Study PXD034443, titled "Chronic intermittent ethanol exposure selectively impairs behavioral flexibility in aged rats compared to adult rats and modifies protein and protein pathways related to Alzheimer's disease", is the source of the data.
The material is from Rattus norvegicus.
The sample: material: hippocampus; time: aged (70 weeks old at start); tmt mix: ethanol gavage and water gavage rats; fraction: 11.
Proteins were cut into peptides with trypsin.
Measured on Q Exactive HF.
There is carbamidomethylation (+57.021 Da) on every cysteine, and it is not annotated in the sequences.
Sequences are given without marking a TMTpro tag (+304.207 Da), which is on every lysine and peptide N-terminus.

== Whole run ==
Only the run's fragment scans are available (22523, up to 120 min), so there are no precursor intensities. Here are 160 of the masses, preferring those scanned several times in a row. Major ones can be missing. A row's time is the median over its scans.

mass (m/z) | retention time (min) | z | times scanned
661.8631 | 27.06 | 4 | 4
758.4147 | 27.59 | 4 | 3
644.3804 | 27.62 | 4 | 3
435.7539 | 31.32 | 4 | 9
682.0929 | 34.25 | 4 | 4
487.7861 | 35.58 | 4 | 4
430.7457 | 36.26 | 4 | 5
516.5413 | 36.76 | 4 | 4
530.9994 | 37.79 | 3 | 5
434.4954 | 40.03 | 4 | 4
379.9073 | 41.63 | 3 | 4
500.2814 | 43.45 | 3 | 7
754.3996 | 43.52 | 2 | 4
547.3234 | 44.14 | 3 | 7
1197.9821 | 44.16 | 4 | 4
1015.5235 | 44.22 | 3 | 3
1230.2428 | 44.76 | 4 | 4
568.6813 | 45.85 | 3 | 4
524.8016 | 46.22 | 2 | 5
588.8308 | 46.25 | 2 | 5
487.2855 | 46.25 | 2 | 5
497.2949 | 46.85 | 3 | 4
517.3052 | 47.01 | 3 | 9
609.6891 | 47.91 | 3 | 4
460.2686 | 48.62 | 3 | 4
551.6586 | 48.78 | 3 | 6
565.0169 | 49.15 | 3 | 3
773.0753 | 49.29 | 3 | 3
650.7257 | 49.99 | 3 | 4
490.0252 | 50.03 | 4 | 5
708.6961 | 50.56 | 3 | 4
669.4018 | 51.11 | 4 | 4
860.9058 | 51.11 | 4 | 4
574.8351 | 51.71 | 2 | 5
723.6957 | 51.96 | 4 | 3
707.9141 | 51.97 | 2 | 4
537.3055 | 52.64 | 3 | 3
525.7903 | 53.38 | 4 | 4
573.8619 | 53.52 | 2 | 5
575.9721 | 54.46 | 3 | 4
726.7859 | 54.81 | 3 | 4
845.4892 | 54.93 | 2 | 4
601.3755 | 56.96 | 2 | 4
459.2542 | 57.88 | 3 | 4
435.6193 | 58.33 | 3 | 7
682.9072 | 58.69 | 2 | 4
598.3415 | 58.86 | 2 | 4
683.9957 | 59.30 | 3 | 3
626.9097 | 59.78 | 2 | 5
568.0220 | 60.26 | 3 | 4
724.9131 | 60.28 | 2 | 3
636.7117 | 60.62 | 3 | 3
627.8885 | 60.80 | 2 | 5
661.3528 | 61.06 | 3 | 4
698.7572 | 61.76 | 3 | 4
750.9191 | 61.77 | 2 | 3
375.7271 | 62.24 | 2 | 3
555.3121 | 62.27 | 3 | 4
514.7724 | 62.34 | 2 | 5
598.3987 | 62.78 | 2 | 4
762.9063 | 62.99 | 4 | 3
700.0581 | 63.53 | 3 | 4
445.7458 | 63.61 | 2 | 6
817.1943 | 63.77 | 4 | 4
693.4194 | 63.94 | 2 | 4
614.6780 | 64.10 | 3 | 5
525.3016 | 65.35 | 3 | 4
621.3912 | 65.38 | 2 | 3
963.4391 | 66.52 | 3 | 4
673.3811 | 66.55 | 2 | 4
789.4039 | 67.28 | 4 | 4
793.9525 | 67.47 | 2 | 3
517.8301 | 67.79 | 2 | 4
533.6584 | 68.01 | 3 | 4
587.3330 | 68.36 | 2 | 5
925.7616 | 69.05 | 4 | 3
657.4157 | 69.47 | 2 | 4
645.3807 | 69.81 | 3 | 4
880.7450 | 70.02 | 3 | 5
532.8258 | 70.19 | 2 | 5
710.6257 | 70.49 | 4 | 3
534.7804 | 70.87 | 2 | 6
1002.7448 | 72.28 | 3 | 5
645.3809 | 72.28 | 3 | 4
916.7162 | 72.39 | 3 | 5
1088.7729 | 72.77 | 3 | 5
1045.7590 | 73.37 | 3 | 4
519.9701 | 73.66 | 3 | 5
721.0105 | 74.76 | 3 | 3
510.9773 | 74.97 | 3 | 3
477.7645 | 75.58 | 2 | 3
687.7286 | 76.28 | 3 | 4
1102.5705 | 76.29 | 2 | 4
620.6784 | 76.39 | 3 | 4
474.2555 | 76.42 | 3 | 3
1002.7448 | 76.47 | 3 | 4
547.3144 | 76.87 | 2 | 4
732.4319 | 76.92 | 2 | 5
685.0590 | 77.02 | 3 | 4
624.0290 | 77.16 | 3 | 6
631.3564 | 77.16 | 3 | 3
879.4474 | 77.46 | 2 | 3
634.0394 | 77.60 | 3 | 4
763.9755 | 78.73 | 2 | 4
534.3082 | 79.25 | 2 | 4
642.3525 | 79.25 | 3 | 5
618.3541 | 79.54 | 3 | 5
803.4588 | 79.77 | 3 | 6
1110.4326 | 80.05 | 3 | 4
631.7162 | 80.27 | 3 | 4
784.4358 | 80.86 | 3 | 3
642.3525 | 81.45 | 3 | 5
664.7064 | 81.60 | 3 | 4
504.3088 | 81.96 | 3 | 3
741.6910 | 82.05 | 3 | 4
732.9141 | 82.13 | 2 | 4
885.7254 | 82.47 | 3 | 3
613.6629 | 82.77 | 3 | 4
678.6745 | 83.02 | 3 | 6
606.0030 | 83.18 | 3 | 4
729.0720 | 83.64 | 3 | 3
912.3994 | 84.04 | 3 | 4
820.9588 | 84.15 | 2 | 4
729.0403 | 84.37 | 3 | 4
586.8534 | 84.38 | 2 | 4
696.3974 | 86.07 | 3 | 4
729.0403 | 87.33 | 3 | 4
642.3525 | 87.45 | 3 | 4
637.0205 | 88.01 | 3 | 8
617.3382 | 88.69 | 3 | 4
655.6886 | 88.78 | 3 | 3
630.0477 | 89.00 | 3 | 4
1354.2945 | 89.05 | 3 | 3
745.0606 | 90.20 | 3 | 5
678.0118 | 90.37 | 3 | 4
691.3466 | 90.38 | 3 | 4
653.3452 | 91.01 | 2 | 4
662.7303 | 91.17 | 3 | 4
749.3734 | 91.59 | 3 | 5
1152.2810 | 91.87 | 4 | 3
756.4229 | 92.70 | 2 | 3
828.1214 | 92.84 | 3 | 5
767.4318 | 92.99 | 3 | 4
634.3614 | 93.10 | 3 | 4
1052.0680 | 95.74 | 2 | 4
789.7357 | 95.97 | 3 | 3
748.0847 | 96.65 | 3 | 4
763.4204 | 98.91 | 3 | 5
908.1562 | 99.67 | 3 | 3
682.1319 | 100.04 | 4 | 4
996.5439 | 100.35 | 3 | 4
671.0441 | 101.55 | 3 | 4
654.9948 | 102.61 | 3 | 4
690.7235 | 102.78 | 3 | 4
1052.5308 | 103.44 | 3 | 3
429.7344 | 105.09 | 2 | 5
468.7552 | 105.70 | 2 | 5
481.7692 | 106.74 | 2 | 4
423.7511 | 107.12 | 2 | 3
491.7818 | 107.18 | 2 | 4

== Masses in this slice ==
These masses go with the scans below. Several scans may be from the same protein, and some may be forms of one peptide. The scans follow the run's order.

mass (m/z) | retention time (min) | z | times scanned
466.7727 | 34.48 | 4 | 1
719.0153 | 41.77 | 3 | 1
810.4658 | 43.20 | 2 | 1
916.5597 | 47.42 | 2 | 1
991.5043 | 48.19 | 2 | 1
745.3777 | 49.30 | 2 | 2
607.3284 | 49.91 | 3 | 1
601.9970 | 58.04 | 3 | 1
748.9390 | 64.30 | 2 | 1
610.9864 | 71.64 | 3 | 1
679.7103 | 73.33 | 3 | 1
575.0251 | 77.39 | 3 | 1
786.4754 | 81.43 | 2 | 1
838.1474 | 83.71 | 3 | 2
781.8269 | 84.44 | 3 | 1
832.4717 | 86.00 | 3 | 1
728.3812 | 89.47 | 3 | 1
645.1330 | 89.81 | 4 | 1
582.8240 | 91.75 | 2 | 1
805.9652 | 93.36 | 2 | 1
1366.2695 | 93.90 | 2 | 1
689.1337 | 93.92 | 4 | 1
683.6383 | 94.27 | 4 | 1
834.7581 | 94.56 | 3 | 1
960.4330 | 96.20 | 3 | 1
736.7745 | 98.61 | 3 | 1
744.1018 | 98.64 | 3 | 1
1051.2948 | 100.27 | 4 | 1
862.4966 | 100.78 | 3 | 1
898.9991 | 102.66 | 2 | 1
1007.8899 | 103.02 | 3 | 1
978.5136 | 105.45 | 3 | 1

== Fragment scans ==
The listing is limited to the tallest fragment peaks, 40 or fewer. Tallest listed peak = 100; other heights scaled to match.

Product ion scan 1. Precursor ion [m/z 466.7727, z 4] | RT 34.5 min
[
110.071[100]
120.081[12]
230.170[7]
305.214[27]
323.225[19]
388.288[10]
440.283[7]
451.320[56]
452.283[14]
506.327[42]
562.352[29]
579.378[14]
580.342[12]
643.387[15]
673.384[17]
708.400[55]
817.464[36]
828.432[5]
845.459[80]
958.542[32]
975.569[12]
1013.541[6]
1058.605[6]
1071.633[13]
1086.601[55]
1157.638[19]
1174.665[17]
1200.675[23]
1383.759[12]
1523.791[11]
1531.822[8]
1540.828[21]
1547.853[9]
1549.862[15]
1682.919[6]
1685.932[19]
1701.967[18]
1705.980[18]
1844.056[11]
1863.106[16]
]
Hits:
1. FQQHIQAQQK - 99%
Source protein: Serine/threonine-protein kinase TAO1 (Taok1, O88664)
What each peak is: {"imm. H": 110.071, "imm. F": 120.081, "tag ion": 305.214, "y1": 451.320, "b1": 452.283, "y2-NH3": 562.352, "y2": 579.378, "b2": 580.342, "b3": 708.400, "a4": 817.464, "b4-NH3": 828.432, "b4": 845.459, "b5": 958.542, "a6": 1058.605, "b6": 1086.601, "b7": 1157.638}

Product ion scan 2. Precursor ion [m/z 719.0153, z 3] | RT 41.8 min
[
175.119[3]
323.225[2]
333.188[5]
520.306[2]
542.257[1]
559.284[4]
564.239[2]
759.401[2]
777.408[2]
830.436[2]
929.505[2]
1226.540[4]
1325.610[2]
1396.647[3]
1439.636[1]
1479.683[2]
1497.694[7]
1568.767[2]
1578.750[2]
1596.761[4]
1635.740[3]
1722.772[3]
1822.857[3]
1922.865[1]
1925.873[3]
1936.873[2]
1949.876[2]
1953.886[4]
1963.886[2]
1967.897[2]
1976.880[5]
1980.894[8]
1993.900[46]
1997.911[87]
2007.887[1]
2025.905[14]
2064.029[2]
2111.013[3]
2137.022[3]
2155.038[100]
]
Hits:
1. QSPGPCGSEVATVPETGR with a sodium ion in place of a proton (+21.982 Da) (unlocalised) - 90%
Source protein: Alpha-1-inhibitor 3 (A1i3, P14046)
What each peak is: {"y1": 175.119, "y3": 333.188, "b2": 520.306, "y5-NH3": 542.257, "y5": 559.284, "y7": 759.401, "y8": 830.436, "y9": 929.505, "b9": 1226.540, "b10": 1325.610, "b11": 1396.647, "b12-H2O": 1479.683, "b12": 1497.694, "a13": 1568.767, "b13-H2O": 1578.750, "b13": 1596.761, "y16": 1635.740, "y17": 1722.772, "b15": 1822.857, "b17-NH3": 1963.886, "precursor": 2155.038}

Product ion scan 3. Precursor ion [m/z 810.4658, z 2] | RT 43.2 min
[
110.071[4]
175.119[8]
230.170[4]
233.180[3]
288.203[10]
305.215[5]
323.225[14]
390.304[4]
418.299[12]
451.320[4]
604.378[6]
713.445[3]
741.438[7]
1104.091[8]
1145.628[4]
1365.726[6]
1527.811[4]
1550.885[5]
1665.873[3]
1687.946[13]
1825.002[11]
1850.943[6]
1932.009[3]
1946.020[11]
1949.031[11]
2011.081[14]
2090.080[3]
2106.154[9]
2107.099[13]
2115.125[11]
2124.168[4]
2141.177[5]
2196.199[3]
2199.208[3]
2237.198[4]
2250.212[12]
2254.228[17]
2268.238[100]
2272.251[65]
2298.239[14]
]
Hits: unidentified

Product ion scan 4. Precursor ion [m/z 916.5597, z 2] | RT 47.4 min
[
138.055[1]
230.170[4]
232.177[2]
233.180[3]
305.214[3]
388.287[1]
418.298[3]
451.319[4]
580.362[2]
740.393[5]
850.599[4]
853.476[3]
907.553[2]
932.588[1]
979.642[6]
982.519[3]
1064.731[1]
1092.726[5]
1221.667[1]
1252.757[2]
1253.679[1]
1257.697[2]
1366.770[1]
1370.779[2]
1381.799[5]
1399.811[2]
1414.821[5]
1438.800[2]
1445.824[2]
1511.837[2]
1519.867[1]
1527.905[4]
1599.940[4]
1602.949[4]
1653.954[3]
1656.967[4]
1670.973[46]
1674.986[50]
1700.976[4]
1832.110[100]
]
Hits:
1. LKEICEK - 99%
Source protein: 1-phosphatidylinositol 4,5-bisphosphate phosphodiesterase beta-1 (Plcb1, P10687)
What each peak is: {"tag ion": 305.214, "b1": 418.298, "y1": 451.319, "y2": 580.362, "y3": 740.393, "b2": 850.599, "y4": 853.476, "precursor-H2O^2": 907.553, "b3": 979.642, "y5": 982.519, "a4": 1064.731, "b4": 1092.726, "b5": 1252.757, "b6": 1381.799, "y6": 1414.821, "precursor": 1832.110}

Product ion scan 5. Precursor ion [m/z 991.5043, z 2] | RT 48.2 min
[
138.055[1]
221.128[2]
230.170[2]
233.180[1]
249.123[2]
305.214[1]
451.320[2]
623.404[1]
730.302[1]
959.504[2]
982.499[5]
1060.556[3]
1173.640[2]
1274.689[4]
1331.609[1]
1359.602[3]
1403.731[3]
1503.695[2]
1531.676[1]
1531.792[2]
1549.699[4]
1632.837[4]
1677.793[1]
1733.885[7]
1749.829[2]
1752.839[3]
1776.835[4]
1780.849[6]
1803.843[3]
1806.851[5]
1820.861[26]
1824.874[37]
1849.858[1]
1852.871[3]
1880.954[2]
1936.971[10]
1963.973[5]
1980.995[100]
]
Hits: none found

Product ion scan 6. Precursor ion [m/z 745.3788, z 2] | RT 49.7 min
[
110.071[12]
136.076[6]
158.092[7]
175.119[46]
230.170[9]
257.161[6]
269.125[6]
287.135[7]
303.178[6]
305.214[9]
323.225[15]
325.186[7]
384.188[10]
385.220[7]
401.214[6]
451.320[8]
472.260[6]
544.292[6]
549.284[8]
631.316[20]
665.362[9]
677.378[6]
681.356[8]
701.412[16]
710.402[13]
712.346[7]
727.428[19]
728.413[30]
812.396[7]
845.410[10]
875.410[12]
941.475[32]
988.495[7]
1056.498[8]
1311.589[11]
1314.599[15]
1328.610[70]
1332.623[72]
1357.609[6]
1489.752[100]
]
Hits:
1. EDYYLTPER - 99%
Source protein: non-specific serine/threonine protein kinase (Lmtk3, F1LSB5)
What each peak is: {"imm. Y": 136.076, "y1-NH3": 158.092, "y1": 175.119, "y2-NH3": 287.135, "tag ion": 305.214, "y3-NH3": 384.188, "y3": 401.214, "b2": 549.284, "b3": 712.346, "b4": 875.410, "y7": 941.475, "b5": 988.495, "y8": 1056.498, "precursor": 1489.752}

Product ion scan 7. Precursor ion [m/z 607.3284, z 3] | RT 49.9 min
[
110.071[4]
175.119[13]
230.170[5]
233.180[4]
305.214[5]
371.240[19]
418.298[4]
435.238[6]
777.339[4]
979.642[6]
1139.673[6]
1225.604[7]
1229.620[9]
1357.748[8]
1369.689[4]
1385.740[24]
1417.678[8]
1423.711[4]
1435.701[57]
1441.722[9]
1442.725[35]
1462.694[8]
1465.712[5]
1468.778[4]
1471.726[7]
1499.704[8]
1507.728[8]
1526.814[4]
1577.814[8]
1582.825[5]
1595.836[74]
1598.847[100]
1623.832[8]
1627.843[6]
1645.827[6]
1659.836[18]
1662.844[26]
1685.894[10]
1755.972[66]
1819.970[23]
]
Hits:
1. LKECMDM[Oxidation]LR - 90%
Source protein: Glutaminase kidney isoform, mitochondrial (Gls, P13264)
What each peak is: {"y1": 175.119, "tag ion": 305.214, "y3-CH4SO": 371.240, "b1": 418.298, "y3": 435.238, "y6-CH4SO": 777.339, "b3": 979.642, "b4": 1139.673, "a6": 1357.748, "b6": 1385.740, "b7-CH4SO": 1468.778, "b8-H2O": 1627.843, "precursor": 1819.970}

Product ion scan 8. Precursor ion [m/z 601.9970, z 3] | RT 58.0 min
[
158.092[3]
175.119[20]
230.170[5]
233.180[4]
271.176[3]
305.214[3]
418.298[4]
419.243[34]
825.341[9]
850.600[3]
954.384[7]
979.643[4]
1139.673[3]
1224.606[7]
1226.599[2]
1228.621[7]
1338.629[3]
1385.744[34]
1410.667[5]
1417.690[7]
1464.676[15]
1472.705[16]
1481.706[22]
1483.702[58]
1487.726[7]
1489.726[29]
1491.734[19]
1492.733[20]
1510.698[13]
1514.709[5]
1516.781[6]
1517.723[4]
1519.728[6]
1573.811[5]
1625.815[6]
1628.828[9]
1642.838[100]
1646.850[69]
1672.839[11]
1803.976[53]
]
Relative to scan 7, this peptide measures about 15.99 Da lighter. The peaks in common include that scan's b1, b3, b4, b6 and y1. Shifted by that mass: scan 7's y3 to 419.243.
Hits:
1. LKECMDMLR - 99%
Source protein: Glutaminase kidney isoform, mitochondrial (Gls, P13264)
What each peak is: {"y1-NH3": 158.092, "y1": 175.119, "y2-NH3": 271.176, "tag ion": 305.214, "b1": 418.298, "y3": 419.243, "y6": 825.341, "b2": 850.600, "y7": 954.384, "b3": 979.643, "b4": 1139.673, "b6": 1385.744, "b7": 1516.781, "precursor": 1803.976}

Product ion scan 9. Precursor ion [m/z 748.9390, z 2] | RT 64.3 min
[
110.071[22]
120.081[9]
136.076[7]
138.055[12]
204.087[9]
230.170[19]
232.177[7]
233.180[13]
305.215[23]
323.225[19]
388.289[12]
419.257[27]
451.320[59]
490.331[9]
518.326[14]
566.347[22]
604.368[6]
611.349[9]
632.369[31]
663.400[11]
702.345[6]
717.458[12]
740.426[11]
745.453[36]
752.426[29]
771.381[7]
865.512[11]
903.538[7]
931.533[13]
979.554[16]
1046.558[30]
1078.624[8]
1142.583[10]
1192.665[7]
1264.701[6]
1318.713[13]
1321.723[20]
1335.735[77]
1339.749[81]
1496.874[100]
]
Hits:
1. NVNLWDK - 99%
Source protein: Trinucleotide repeat containing adaptor 6B (Tnrc6b, A0A0G2K6R0)
What each peak is: {"tag ion": 305.215, "b1": 419.257, "y1": 451.320, "a2": 490.331, "b2": 518.326, "y2": 566.347, "a3": 604.368, "b3": 632.369, "a4": 717.458, "precursor-NH3^2": 740.426, "b4": 745.453, "y3": 752.426, "y4": 865.512, "a5": 903.538, "b5": 931.533, "y5": 979.554, "b6": 1046.558, "y6": 1078.624, "precursor": 1496.874}

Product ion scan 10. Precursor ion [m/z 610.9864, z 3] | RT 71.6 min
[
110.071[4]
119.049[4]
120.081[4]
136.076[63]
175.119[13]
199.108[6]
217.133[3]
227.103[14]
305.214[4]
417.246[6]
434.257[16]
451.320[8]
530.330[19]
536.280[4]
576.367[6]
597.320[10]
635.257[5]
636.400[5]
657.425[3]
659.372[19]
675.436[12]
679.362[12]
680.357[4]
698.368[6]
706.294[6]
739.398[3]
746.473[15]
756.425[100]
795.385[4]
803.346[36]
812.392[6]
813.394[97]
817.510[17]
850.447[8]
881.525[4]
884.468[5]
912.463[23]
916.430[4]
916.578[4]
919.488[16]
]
Hits:
1. EYTDVYPEIIER - 99%
Source protein: Melanoma-associated antigen D1 (Maged1, Q9ES73)
What each peak is: {"imm. Y": 136.076, "y1": 175.119, "int. PE-CO": 199.108, "int. PE": 227.103, "tag ion": 305.214, "y3": 417.246, "b1": 434.257, "y4": 530.330, "b2": 597.320, "y5": 659.372, "b3-H2O": 680.357, "b3": 698.368, "y6-NH3": 739.398, "y6": 756.425, "b4-H2O": 795.385, "b4": 813.394, "a5": 884.468, "b5": 912.463, "y7": 919.488}

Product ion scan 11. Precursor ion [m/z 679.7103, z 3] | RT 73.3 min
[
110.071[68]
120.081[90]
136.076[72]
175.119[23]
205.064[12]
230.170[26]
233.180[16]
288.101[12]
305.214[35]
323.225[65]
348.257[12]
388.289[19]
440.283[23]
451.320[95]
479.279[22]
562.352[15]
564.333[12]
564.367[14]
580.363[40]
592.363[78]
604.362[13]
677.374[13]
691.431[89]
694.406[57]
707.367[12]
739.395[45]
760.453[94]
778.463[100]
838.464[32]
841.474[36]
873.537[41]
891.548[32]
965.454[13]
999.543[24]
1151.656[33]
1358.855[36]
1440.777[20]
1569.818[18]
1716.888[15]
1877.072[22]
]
Hits:
1. SSLVSLM[Oxidation]GTFNEK - 99%
Source protein: Cytochrome P450, family 46, subfamily a, polypeptide 1 (Cyp46a1, A0ABK0LFA2)
What each peak is: {"imm. F": 120.081, "int. M[Oxidation]G": 205.064, "tag ion": 305.214, "y1": 451.320, "b2": 479.279, "y2-H2O": 562.352, "a3": 564.367, "y2": 580.363, "b3": 592.363, "y3-NH3": 677.374, "b4": 691.431, "y3": 694.406, "b5-H2O": 760.453, "b5": 778.463, "y4": 841.474, "b6-H2O": 873.537, "b6": 891.548, "y6": 999.543}

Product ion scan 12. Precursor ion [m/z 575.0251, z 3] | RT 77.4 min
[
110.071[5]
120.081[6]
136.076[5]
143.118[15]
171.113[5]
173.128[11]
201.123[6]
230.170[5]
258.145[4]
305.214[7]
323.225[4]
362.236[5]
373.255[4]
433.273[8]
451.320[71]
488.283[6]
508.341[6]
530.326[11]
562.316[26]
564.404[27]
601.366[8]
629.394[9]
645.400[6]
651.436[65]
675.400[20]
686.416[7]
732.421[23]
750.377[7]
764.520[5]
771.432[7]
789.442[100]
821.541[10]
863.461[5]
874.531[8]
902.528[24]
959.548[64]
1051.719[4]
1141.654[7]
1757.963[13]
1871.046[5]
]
Hits:
1. QELGGLGISIK - 99%
Source protein: Beta-1-syntrophin (Sntb1, A6HRH8)
What each peak is: {"int. LG-CO": 143.118, "int. LG": 171.113, "int. IS-CO": 173.128, "int. IS": 201.123, "int. GIS": 258.145, "tag ion": 305.214, "b1": 433.273, "y1": 451.320, "b2": 562.316, "y2": 564.404, "y3": 651.436, "b3": 675.400, "b4": 732.421, "y4": 764.520, "b5-H2O": 771.432, "b5": 789.442, "y5": 821.541, "a6": 874.531, "b6": 902.528, "b7": 959.548, "b9-H2O": 1141.654}

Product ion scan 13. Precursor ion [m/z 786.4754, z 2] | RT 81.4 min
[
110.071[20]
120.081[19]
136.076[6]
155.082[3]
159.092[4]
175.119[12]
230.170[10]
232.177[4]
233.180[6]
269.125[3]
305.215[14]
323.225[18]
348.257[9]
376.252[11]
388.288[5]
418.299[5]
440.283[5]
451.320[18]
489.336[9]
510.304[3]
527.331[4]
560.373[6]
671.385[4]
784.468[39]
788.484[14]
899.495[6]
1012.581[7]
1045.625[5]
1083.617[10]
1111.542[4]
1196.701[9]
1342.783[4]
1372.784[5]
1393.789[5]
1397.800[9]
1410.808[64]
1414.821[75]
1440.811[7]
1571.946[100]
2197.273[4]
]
Hits:
1. ALALDLGSPAALR - 99%
Source protein: Rho guanine nucleotide exchange factor 40 (Arhgef40, A0A8I5ZUE2)
What each peak is: {"y1": 175.119, "tag ion": 305.215, "a1": 348.257, "b1": 376.252, "b2": 489.336, "y5-NH3": 510.304, "y5": 527.331, "b3": 560.373, "y7": 671.385, "y8": 784.468, "b5": 788.484, "y9": 899.495, "y10": 1012.581, "b8": 1045.625, "y11": 1083.617, "y12": 1196.701, "precursor": 1571.946}

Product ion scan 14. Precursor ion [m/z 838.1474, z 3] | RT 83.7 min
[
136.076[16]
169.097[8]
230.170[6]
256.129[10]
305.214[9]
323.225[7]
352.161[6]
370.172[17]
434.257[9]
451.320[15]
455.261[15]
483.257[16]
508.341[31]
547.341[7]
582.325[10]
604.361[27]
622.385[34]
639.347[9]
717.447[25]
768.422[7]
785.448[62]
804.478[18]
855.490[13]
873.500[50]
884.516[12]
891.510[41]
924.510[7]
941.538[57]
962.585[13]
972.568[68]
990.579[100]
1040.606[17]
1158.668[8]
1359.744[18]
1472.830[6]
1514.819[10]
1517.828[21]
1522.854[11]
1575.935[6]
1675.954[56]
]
Hits:
1. ELGLSSVPASGGLVGVYNGK - 99%
Source protein: Prenylcysteine oxidase 1 (Pcyox1, Q99ML5)
What each peak is: {"imm. Y": 136.076, "int. PA": 169.097, "int. PAS": 256.129, "tag ion": 305.214, "int. PASGG": 370.172, "b1": 434.257, "y1": 451.320, "int. PASGGL": 483.257, "y2": 508.341, "b2": 547.341, "b3": 604.361, "y3": 622.385, "b4": 717.447, "y4-NH3": 768.422, "y4": 785.448, "b5": 804.478, "b6-H2O": 873.500, "y5": 884.516, "b6": 891.510, "y6-NH3": 924.510, "y6": 941.538, "a7": 962.585, "b7-H2O": 972.568, "b7": 990.579, "y7": 1040.606, "b9": 1158.668, "b12": 1359.744, "b13": 1472.830, "y13": 1522.854}

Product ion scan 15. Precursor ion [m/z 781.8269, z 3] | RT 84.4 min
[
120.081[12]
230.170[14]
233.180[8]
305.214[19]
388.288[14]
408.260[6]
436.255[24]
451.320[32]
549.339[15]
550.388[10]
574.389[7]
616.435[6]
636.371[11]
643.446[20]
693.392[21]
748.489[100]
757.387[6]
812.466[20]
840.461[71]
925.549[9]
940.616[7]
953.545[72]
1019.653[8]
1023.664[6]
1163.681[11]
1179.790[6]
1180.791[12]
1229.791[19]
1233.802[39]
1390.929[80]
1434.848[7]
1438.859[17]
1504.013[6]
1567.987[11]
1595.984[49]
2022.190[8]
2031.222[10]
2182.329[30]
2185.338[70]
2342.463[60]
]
Hits:
1. MLSGFIPLKPTVK - 99%
Source protein: Alpha-1-inhibitor 3 (A1i3, P14046) (or a close relative)
What each peak is: {"imm. F": 120.081, "tag ion": 305.214, "a1": 408.260, "b1": 436.255, "y1": 451.320, "b2": 549.339, "y2": 550.388, "b3": 636.371, "int. PLK": 643.446, "b4": 693.392, "y4": 748.489, "a5": 812.466, "b5": 840.461, "a6": 925.549, "int. PLKPTV": 940.616, "b6": 953.545, "b8": 1163.681, "y5": 1180.791, "y7": 1390.929, "y8": 1504.013, "a9": 1567.987, "b9": 1595.984}

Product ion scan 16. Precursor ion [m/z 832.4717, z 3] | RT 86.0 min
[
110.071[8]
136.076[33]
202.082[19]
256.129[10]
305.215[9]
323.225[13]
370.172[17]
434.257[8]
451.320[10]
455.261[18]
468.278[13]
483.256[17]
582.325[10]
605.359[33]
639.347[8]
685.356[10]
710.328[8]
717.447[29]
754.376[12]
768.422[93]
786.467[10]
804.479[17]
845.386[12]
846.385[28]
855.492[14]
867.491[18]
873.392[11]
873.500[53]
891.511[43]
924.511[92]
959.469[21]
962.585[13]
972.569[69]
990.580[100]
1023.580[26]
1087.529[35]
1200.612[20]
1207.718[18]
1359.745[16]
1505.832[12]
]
Relative to scan 14, this peptide measures about 17.03 Da lighter. Recurring here: that scan's b1, b4, b5, b6, b7, b12 and y1. Moved by the same mass: scan 14's y3 to 605.359, y4 to 768.422, y5 to 867.491, y6 to 924.511, y7 to 1023.580.
Hits:
1. ELGLSSVPASGGLVGVYN[Ammonia-loss]GK - 75%
Source protein: Prenylcysteine oxidase 1 (Pcyox1, Q99ML5), if the peptide is right
What each peak is: {"imm. Y": 136.076, "int. SGG": 202.082, "int. PAS": 256.129, "tag ion": 305.215, "int. PASGG": 370.172, "b1": 434.257, "y1": 451.320, "int. PASGGL": 483.256, "y3": 605.359, "b4": 717.447, "y4": 768.422, "b5-H2O": 786.467, "b5": 804.479, "y5": 867.491, "b6-H2O": 873.500, "b6": 891.511, "y6": 924.511, "a7": 962.585, "b7-H2O": 972.569, "b7": 990.580, "y7": 1023.580, "b12": 1359.745, "y13": 1505.832}

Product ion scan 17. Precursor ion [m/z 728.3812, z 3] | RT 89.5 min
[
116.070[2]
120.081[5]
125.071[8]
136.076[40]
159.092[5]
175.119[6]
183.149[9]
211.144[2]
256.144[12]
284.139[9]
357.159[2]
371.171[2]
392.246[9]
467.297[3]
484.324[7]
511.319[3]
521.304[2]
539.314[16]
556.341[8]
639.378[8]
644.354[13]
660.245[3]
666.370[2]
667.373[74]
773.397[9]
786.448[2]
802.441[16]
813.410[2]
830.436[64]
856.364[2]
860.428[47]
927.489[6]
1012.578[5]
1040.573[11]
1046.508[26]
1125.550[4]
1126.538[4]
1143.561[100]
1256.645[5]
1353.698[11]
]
Hits:
1. SFQYPLPWSECPVIR - 99%
Source protein: Sodium-dependent neutral amino acid transporter SLC6A17 (Slc6a17, P31662)
What each peak is: {"imm. F": 120.081, "imm. Y": 136.076, "imm. W": 159.092, "y1": 175.119, "int. PL-CO": 183.149, "int. PL": 211.144, "int. PW-CO": 256.144, "int. PW": 284.139, "int. CPV": 357.159, "int. PWS": 371.171, "b1": 392.246, "y4-NH3": 467.297, "y4": 484.324, "a2": 511.319, "b2-H2O": 521.304, "b2": 539.314, "a3": 639.378, "y5": 644.354, "int. PWSEC": 660.245, "b3": 667.373, "y6": 773.397, "a4": 802.441, "b4-NH3": 813.410, "b4": 830.436, "y7": 860.428, "b5": 927.489, "a6": 1012.578, "b6": 1040.573, "y8": 1046.508, "y9-H2O": 1125.550, "y9-NH3": 1126.538, "y9": 1143.561, "y10": 1256.645, "y11": 1353.698}

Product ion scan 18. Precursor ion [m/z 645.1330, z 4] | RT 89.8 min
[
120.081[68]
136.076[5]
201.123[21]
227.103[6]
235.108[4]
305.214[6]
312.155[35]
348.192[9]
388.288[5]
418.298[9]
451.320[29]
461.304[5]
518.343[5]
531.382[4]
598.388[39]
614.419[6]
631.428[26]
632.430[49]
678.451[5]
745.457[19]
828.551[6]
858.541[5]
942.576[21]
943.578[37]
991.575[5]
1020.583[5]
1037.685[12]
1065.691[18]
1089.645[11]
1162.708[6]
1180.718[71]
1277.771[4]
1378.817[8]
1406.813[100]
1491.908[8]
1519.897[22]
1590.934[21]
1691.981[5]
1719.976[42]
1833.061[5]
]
Hits:
1. AGSLKDPEIAELFFK - 99%
Source protein: Serine/threonine-protein kinase TAO1 (Taok1, O88664)
What each peak is: {"imm. F": 120.081, "int. SL": 201.123, "int. PE": 227.103, "tag ion": 305.214, "y1": 451.320, "y2": 598.388, "y3": 745.457, "y4": 858.541, "b5": 1065.691, "b6-H2O": 1162.708, "b6": 1180.718, "b7": 1277.771, "a8": 1378.817, "b8": 1406.813, "a9": 1491.908, "b9": 1519.897, "b10": 1590.934, "a11": 1691.981, "b11": 1719.976, "b12": 1833.061}

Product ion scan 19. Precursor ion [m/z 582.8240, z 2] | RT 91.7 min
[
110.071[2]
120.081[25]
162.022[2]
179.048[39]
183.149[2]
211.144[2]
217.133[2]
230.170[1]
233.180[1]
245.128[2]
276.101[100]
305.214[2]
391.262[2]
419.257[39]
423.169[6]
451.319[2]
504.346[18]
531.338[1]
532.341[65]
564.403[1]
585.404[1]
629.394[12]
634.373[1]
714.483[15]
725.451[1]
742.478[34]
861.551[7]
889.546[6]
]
Hits:
1. NIPIFPC - 99%
Source protein: Regulator of G-protein signaling 7 (Rgs7, P49803)
What each peak is: {"imm. F": 120.081, "y1": 179.048, "int. IP-CO": 183.149, "int. IP": 211.144, "int. FP-CO": 217.133, "int. FP": 245.128, "y2": 276.101, "tag ion": 305.214, "a1": 391.262, "b1": 419.257, "y3": 423.169, "a2": 504.346, "b2": 532.341, "b3": 629.394, "a4": 714.483, "b4-NH3": 725.451, "b4": 742.478, "a5": 861.551, "b5": 889.546}

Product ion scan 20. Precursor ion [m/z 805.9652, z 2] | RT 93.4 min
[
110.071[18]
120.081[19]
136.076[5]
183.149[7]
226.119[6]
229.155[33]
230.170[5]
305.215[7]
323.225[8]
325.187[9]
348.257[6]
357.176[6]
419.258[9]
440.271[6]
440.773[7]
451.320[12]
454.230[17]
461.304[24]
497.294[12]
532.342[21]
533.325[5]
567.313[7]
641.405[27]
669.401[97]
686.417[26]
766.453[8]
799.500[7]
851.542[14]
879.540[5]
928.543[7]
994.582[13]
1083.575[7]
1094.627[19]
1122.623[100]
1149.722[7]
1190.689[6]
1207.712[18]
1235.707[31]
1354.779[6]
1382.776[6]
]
Hits:
1. NLHPLNELFPL - 99%
Source protein: Alpha-1-inhibitor 3 (A1i3, P14046) (or a close relative)
What each peak is: {"imm. H": 110.071, "imm. F": 120.081, "y2": 229.155, "tag ion": 305.215, "int. PLN": 325.187, "int. LNE": 357.176, "b1": 419.258, "b5^2": 440.271, "b5^2+i": 440.773, "int. PLNE": 454.230, "b6^2": 497.294, "b2": 532.342, "int. PLNEL": 567.313, "a3": 641.405, "b3": 669.401, "b4": 766.453, "a5": 851.542, "b5": 879.540, "a7": 1094.627, "b7": 1122.623, "a8": 1207.712, "b8": 1235.707, "a9": 1354.779, "b9": 1382.776}

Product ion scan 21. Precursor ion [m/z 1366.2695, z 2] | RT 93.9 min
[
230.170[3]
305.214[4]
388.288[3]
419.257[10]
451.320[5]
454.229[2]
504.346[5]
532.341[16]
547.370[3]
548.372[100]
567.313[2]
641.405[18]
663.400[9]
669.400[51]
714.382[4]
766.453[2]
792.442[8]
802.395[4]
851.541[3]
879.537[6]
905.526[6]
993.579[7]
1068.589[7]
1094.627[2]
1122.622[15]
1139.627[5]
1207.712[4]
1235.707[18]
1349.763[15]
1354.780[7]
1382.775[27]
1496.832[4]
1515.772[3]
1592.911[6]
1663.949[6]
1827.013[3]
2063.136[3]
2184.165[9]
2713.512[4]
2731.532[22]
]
Relative to scan 20, this peptide measures about 1120.61 Da heavier. The peaks in common include scan 20's b1, b2, b3, b4, b5, b7, b8 and b9. Moved by the same mass: scan 20's y2 to 1349.763 (y9 here).
Hits:
1. NLHPLNELFPLAYIEDPK - 99%
Source protein: Alpha-1-inhibitor 3 (A1i3, P14046) (or a close relative)
What each peak is: {"tag ion": 305.214, "b1": 419.257, "y1": 451.320, "int. PLNE": 454.229, "a2": 504.346, "b2": 532.341, "y2": 548.372, "int. PLNEL": 567.313, "a3": 641.405, "y3": 663.400, "b3": 669.400, "int. PLNELF": 714.382, "b4": 766.453, "y4": 792.442, "a5": 851.541, "b5": 879.537, "y5": 905.526, "b6": 993.579, "y6": 1068.589, "a7": 1094.627, "b7": 1122.622, "y7": 1139.627, "a8": 1207.712, "b8": 1235.707, "y9": 1349.763, "a9": 1354.780, "b9": 1382.775, "y10": 1496.832, "b11": 1592.911, "b12": 1663.949, "b13": 1827.013, "y15": 2063.136, "b16": 2184.165, "precursor": 2731.532}

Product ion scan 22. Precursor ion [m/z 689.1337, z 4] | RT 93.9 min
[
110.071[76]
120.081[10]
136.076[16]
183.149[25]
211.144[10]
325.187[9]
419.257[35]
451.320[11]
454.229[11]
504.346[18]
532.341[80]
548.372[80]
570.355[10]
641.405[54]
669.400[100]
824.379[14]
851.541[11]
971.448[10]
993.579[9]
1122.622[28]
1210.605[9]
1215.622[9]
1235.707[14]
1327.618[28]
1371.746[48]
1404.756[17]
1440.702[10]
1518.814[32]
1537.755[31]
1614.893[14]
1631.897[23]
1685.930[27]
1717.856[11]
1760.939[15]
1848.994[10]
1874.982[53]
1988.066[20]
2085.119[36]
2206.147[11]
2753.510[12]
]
Hits: no reliable match

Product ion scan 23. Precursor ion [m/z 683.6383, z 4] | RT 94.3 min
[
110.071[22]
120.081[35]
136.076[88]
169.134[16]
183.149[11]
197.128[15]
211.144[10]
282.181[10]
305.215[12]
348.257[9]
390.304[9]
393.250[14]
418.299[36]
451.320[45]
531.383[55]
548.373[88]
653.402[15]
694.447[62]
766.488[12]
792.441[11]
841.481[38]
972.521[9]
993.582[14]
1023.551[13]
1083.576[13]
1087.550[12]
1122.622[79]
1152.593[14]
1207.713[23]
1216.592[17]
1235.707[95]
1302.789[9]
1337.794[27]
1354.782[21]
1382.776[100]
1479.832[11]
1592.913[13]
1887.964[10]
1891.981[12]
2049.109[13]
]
The same neutral mass as scan 21, in a different charge state and at about the same time. The peaks in common include scan 21's b6, b7, b8, b9, b11, y1, y2 and y4.
Hits:
1. NLHPLNELFPLAYIEDPK - 98%
Source protein: Alpha-1-inhibitor 3 (A1i3, P14046) (or a close relative)
What each peak is: {"imm. H": 110.071, "imm. F": 120.081, "imm. Y": 136.076, "int. PL-CO": 183.149, "int. PL": 211.144, "int. PLA": 282.181, "tag ion": 305.215, "y1": 451.320, "y2": 548.373, "y4": 792.441, "b6": 993.582, "y15-NH3^2": 1023.551, "b16-H2O^2": 1083.576, "b7": 1122.622, "a8": 1207.713, "b8": 1235.707, "a9": 1354.782, "b9": 1382.776, "b10": 1479.832, "b11": 1592.913}

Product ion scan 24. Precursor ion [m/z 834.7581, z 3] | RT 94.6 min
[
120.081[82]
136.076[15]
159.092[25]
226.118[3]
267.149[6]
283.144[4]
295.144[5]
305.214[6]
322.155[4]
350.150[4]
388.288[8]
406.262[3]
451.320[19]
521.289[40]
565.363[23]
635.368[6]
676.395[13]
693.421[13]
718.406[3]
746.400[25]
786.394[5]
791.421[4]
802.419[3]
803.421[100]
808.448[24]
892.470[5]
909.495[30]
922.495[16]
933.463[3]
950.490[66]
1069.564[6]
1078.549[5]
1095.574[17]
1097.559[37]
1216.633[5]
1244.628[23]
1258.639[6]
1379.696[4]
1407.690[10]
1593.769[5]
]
Hits:
1. TDPQGFFFYWTDQNK - 99%
Source protein: 1-phosphatidylinositol 4,5-bisphosphate phosphodiesterase beta-1 (Plcb1, P10687)
What each peak is: {"imm. F": 120.081, "imm. Y": 136.076, "imm. W": 159.092, "int. PQ": 226.118, "int. FF-CO": 267.149, "int. FF": 295.144, "tag ion": 305.214, "int. YW-CO": 322.155, "int. YW": 350.150, "b1": 406.262, "y1": 451.320, "b2": 521.289, "y2": 565.363, "y3-NH3": 676.395, "y3": 693.421, "a4": 718.406, "b4": 746.400, "b5-NH3": 786.394, "y4-NH3": 791.421, "b5": 803.421, "y4": 808.448, "y5-NH3": 892.470, "y5": 909.495, "a6": 922.495, "b6-NH3": 933.463, "b6": 950.490, "a7": 1069.564, "y6-NH3": 1078.549, "y6": 1095.574, "b7": 1097.559, "a8": 1216.633, "b8": 1244.628, "y7": 1258.639, "a9": 1379.696, "b9": 1407.690, "b10": 1593.769}

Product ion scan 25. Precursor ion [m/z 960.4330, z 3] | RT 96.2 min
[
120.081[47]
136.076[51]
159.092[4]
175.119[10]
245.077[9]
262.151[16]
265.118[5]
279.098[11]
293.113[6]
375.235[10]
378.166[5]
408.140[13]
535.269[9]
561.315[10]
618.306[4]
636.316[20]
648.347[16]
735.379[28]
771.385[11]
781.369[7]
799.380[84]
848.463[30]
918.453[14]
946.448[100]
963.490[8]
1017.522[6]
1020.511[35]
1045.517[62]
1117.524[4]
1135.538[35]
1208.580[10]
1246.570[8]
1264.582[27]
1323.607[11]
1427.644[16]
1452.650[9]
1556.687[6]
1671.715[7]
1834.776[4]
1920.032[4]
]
Hits:
1. DDTYFVYDEYEDGDLSSWISR - 99%
Source protein: Protein disulfide-isomerase TMX3 (Tmx3, M0R402)
What each peak is: {"imm. F": 120.081, "imm. Y": 136.076, "imm. W": 159.092, "y1": 175.119, "int. DE": 245.077, "y2": 262.151, "int. TY": 265.118, "int. YD": 279.098, "int. EY": 293.113, "y3": 375.235, "int. VYD": 378.166, "int. YDE": 408.140, "b2": 535.269, "y4": 561.315, "b3-H2O": 618.306, "b3": 636.316, "y5": 648.347, "y6": 735.379, "a4": 771.385, "b4-H2O": 781.369, "b4": 799.380, "y7": 848.463, "a5": 918.453, "b5": 946.448, "y8": 963.490, "a6": 1017.522, "y9": 1020.511, "b6": 1045.517, "y10-H2O": 1117.524, "y10": 1135.538, "b7": 1208.580, "y11-H2O": 1246.570, "y11": 1264.582, "b8": 1323.607, "y12": 1427.644, "b9": 1452.650, "y13": 1556.687, "y14": 1671.715, "y15": 1834.776}

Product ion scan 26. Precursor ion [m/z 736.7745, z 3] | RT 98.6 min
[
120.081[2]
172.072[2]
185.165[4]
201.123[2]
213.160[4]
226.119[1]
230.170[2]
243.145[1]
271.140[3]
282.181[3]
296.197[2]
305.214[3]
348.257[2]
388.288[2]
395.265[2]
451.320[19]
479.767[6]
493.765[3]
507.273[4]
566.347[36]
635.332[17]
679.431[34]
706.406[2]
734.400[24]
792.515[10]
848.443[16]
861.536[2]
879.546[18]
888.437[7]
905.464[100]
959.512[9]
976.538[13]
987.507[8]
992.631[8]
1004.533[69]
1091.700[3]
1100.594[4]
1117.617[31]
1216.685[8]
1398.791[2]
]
Hits:
1. SDQVNGVLVLSLLDK - 99%
Source protein: Caveolae-associated protein 1 (Cavin1, P85125)
What each peak is: {"int. NG": 172.072, "int. VL-CO": 185.165, "int. LS": 201.123, "int. VL": 213.160, "int. VNG": 271.140, "tag ion": 305.214, "y1": 451.320, "b2": 507.273, "y2": 566.347, "b3": 635.332, "y3": 679.431, "a4": 706.406, "b4": 734.400, "y4": 792.515, "b5": 848.443, "y5-H2O": 861.536, "y5": 879.546, "b6-NH3": 888.437, "b6": 905.464, "a7": 976.538, "b7-NH3": 987.507, "y6": 992.631, "b7": 1004.533, "y7": 1091.700, "b8-NH3": 1100.594, "b8": 1117.617, "b9": 1216.685, "b11-H2O": 1398.791}

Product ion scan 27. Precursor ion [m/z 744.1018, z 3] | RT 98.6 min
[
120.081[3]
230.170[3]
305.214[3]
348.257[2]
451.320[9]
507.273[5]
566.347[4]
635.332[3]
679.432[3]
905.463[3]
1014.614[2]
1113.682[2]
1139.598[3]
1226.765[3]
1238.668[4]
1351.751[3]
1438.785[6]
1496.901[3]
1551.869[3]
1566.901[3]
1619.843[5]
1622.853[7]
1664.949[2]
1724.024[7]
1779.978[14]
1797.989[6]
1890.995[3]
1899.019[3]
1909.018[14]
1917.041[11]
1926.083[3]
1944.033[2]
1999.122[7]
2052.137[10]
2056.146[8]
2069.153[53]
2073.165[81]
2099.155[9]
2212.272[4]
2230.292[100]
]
Hits: unidentified

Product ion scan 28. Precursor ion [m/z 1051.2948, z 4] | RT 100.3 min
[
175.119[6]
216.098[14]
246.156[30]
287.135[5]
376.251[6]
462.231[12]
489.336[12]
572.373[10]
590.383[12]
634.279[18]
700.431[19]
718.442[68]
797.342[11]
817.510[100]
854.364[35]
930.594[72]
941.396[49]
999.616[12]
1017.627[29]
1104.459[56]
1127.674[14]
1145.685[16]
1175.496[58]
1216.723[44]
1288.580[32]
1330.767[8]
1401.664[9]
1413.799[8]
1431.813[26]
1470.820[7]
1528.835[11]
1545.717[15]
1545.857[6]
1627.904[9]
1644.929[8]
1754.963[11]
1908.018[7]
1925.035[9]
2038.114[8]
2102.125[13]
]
Hits:
1. ALTQVLSQANTGGVQSTLLLNNEGSLLAYSGYGDTDAR - 99%
Source protein: Late endosomal/lysosomal adaptor, MAPK and MTOR activator 2 (Lamtor2, A0A8I6ALB3)
What each peak is: {"y1": 175.119, "int. SQ": 216.098, "y2": 246.156, "int. SQA": 287.135, "b1": 376.251, "y4": 462.231, "b2": 489.336, "b3-H2O": 572.373, "b3": 590.383, "y6": 634.279, "b4-H2O": 700.431, "b4": 718.442, "y7": 797.342, "b5": 817.510, "y8": 854.364, "b6": 930.594, "y9": 941.396, "b7-H2O": 999.616, "b7": 1017.627, "y10": 1104.459, "b8-H2O": 1127.674, "b8": 1145.685, "y11": 1175.496, "b9": 1216.723, "y12": 1288.580, "b10": 1330.767, "y13": 1401.664, "b11-H2O": 1413.799, "b11": 1431.813, "b12-H2O": 1470.820, "b13-NH3": 1528.835, "y15": 1545.717, "b13": 1545.857, "b14-NH3": 1627.904, "b14": 1644.929, "b15-H2O": 1754.963}

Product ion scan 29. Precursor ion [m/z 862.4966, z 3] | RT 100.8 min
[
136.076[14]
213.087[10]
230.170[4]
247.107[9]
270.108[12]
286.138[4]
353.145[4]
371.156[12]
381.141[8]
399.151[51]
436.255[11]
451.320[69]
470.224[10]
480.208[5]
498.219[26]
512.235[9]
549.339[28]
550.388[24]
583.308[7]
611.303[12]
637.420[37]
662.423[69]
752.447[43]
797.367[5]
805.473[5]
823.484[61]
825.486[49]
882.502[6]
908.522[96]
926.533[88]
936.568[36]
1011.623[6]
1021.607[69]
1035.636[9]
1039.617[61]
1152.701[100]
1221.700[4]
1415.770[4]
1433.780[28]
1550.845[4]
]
Hits:
1. MLIYTILPDGEVIADSVK - 99%
Source protein: Alpha-1-inhibitor 3 (A1i3, P14046) (or a close relative)
What each peak is: {"imm. Y": 136.076, "int. PD": 213.087, "int. PDG": 270.108, "int. GEV": 286.138, "int. PDGE": 399.151, "b1": 436.255, "y1": 451.320, "int. PDGEV": 498.219, "b2": 549.339, "y2": 550.388, "int. PDGEVI": 611.303, "y3": 637.420, "b3": 662.423, "y4": 752.447, "y5-H2O": 805.473, "y5": 823.484, "b4": 825.486, "b5-H2O": 908.522, "b5": 926.533, "y6": 936.568, "a6": 1011.623, "b6-H2O": 1021.607, "y7": 1035.636, "b6": 1039.617, "b7": 1152.701, "y9": 1221.700, "y11-H2O": 1415.770, "y11": 1433.780, "b11": 1550.845}

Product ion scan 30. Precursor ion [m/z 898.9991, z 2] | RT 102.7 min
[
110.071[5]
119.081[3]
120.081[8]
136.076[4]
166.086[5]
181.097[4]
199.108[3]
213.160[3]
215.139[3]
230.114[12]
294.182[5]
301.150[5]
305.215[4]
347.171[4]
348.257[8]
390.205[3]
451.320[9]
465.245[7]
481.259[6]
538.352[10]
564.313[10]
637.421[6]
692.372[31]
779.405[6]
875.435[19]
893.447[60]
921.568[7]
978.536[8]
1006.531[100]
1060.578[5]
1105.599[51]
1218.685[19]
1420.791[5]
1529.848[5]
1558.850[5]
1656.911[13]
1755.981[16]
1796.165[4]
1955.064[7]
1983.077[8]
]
Hits:
1. CVQSNIVLLTQAF - 99%
Source protein: Glutaminase kidney isoform, mitochondrial (Gls, P13264)
What each peak is: {"imm. F": 120.081, "y1": 166.086, "int. IV": 213.160, "int. LT": 215.139, "int. TQ": 230.114, "int. TQA": 301.150, "tag ion": 305.215, "y3-H2O": 347.171, "b1": 465.245, "b2": 564.313, "b3": 692.372, "b4": 779.405, "b5-H2O": 875.435, "b5": 893.447, "a6": 978.536, "b6": 1006.531, "b7": 1105.599, "b8": 1218.685}

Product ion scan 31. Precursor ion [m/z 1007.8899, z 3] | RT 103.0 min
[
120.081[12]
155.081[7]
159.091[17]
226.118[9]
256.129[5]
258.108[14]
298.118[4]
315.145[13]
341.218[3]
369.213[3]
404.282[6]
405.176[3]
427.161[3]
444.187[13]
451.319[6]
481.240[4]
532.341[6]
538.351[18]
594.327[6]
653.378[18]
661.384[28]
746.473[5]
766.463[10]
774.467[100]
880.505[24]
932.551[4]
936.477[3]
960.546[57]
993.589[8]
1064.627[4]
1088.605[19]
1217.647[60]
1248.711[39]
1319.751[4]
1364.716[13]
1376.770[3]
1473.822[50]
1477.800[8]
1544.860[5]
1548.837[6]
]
Hits:
1. VQEIWQEFLAPGAPSAINLDSK - 99%
Source protein: Regulator of G-protein signaling 7 (Rgs7, P49803)
What each peak is: {"imm. F": 120.081, "int. PG": 155.081, "imm. W": 159.091, "int. APG": 226.118, "int. APS": 256.129, "int. QE": 258.108, "int. WQ": 315.145, "int. INL": 341.218, "int. PSAI": 369.213, "b1": 404.282, "int. QEF": 405.176, "int. WQE": 444.187, "y1": 451.319, "int. PGAPSA": 481.240, "b2": 532.341, "y2": 538.351, "y3": 653.378, "b3": 661.384, "a4": 746.473, "y4": 766.463, "b4": 774.467, "y5": 880.505, "a5": 932.551, "b5": 960.546, "y6": 993.589, "y7": 1064.627, "b6": 1088.605, "b7": 1217.647, "y9": 1248.711, "y10": 1319.751, "b8": 1364.716, "y11": 1376.770, "y12": 1473.822, "b9": 1477.800, "y13": 1544.860, "b10": 1548.837}

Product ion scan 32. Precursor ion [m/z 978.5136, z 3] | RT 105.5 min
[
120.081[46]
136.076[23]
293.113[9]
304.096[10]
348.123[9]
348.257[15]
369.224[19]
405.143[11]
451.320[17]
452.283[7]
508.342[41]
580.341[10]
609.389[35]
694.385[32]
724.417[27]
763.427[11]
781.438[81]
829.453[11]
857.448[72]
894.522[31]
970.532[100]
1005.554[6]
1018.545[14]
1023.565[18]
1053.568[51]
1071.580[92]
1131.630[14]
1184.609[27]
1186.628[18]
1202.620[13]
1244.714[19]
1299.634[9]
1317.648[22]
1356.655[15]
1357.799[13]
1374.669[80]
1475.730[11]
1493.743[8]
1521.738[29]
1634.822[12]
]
Hits:
1. FQNYLTMDGFLLYELGDTGK - 99%
Source protein: Protein disulfide-isomerase TMX3 (Tmx3, M0R402)
What each peak is: {"imm. F": 120.081, "imm. Y": 136.076, "int. YE": 293.113, "int. MDG": 304.096, "int. TMD": 348.123, "int. TMDG": 405.143, "y1": 451.320, "b1": 452.283, "y2": 508.342, "b2": 580.341, "y3": 609.389, "b3": 694.385, "y4": 724.417, "y5-H2O": 763.427, "y5": 781.438, "a4": 829.453, "b4": 857.448, "y6": 894.522, "b5": 970.532, "y7-H2O": 1005.554, "y7": 1023.565, "b6-H2O": 1053.568, "b6": 1071.580, "b7-H2O": 1184.609, "y8": 1186.628, "b7": 1202.620, "b8-H2O": 1299.634, "b8": 1317.648, "b9-H2O": 1356.655, "b9": 1374.669, "a10": 1493.743, "b10": 1521.738, "b11": 1634.822}

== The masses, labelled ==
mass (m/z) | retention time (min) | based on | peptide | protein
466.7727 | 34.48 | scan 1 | FQQHIQAQQK | Taok1
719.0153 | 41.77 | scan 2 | QSPGPCGSEVATVPETGR and a sodium ion in place of a proton (+21.982 Da), position not fixed by the fragments | A1i3
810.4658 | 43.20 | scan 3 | unknown | -
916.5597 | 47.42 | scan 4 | LKEICEK | Plcb1
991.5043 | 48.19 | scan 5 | unknown | -
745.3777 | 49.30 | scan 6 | EDYYLTPER | Lmtk3
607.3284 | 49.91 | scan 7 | LKECMDM[Oxidation]LR | Gls
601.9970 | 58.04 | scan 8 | LKECMDMLR | Gls
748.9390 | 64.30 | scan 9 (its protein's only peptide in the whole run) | NVNLWDK | Tnrc6b (rests on one peptide)
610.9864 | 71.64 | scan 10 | EYTDVYPEIIER | Maged1
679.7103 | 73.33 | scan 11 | SSLVSLM[Oxidation]GTFNEK | Cyp46a1
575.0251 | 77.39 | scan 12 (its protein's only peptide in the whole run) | QELGGLGISIK | Sntb1 (rests on one peptide)
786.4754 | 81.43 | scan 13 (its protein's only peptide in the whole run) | ALALDLGSPAALR | Arhgef40 (rests on one peptide)
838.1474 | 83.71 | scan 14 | ELGLSSVPASGGLVGVYNGK | Pcyox1
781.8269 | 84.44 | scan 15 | MLSGFIPLKPTVK | A1i3 (or a close relative)
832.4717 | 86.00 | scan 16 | ELGLSSVPASGGLVGVYN[Ammonia-loss]GK (uncertain) | Pcyox1, if the peptide is right
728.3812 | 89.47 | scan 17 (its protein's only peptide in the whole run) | SFQYPLPWSECPVIR | Slc6a17 (rests on one peptide)
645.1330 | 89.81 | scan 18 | AGSLKDPEIAELFFK | Taok1
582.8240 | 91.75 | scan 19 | NIPIFPC | Rgs7
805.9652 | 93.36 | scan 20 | NLHPLNELFPL | A1i3 (or a close relative)
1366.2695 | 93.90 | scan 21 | NLHPLNELFPLAYIEDPK | A1i3 (or a close relative)
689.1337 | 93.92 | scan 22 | unknown | -
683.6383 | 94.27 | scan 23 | NLHPLNELFPLAYIEDPK | A1i3 (or a close relative)
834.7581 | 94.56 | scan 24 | TDPQGFFFYWTDQNK | Plcb1
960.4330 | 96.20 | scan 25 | DDTYFVYDEYEDGDLSSWISR | Tmx3
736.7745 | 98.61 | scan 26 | SDQVNGVLVLSLLDK | Cavin1
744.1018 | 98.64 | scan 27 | unknown | -
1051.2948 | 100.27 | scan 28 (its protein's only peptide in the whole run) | ALTQVLSQANTGGVQSTLLLNNEGSLLAYSGYGDTDAR | Lamtor2 (rests on one peptide)
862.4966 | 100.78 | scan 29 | MLIYTILPDGEVIADSVK | A1i3 (or a close relative)
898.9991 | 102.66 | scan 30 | CVQSNIVLLTQAF | Gls
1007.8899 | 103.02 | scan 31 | VQEIWQEFLAPGAPSAINLDSK | Rgs7
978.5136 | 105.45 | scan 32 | FQNYLTMDGFLLYELGDTGK | Tmx3

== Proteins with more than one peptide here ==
- Scans 1 and 18: 2 peptides of Serine/threonine-protein kinase TAO1 (Taok1, O88664). These scans cover residues 7-21 and 536-545 of its 1001 residues.
- Scans 2, 15, 20, 21, 23 and 29: 5 peptides of Alpha-1-inhibitor 3 (A1i3, P14046). These scans cover residues 154-171, 540-557, 881-898 and 1388-1400 of its 1477 residues. 4 of the peptides could also come from a close relative.
- Scans 4 and 24: 2 peptides of 1-phosphatidylinositol 4,5-bisphosphate phosphodiesterase beta-1 (Plcb1, P10687). These scans cover residues 45-59 and 1057-1063 of its 1216 residues.
- Scans 7, 8 and 30: 2 peptides of Glutaminase kidney isoform, mitochondrial (Gls, P13264). These scans cover residues 180-188 and 208-220 of its 674 residues.
- Scans 19 and 31: 2 peptides of Regulator of G-protein signaling 7 (Rgs7, P49803). These scans cover residues 381-402 and 456-462 of its 477 residues.
- Scans 25 and 32: 2 peptides of Protein disulfide-isomerase TMX3 (Tmx3, M0R402). These scans cover residues 222-242 and 245-264 of its 470 residues.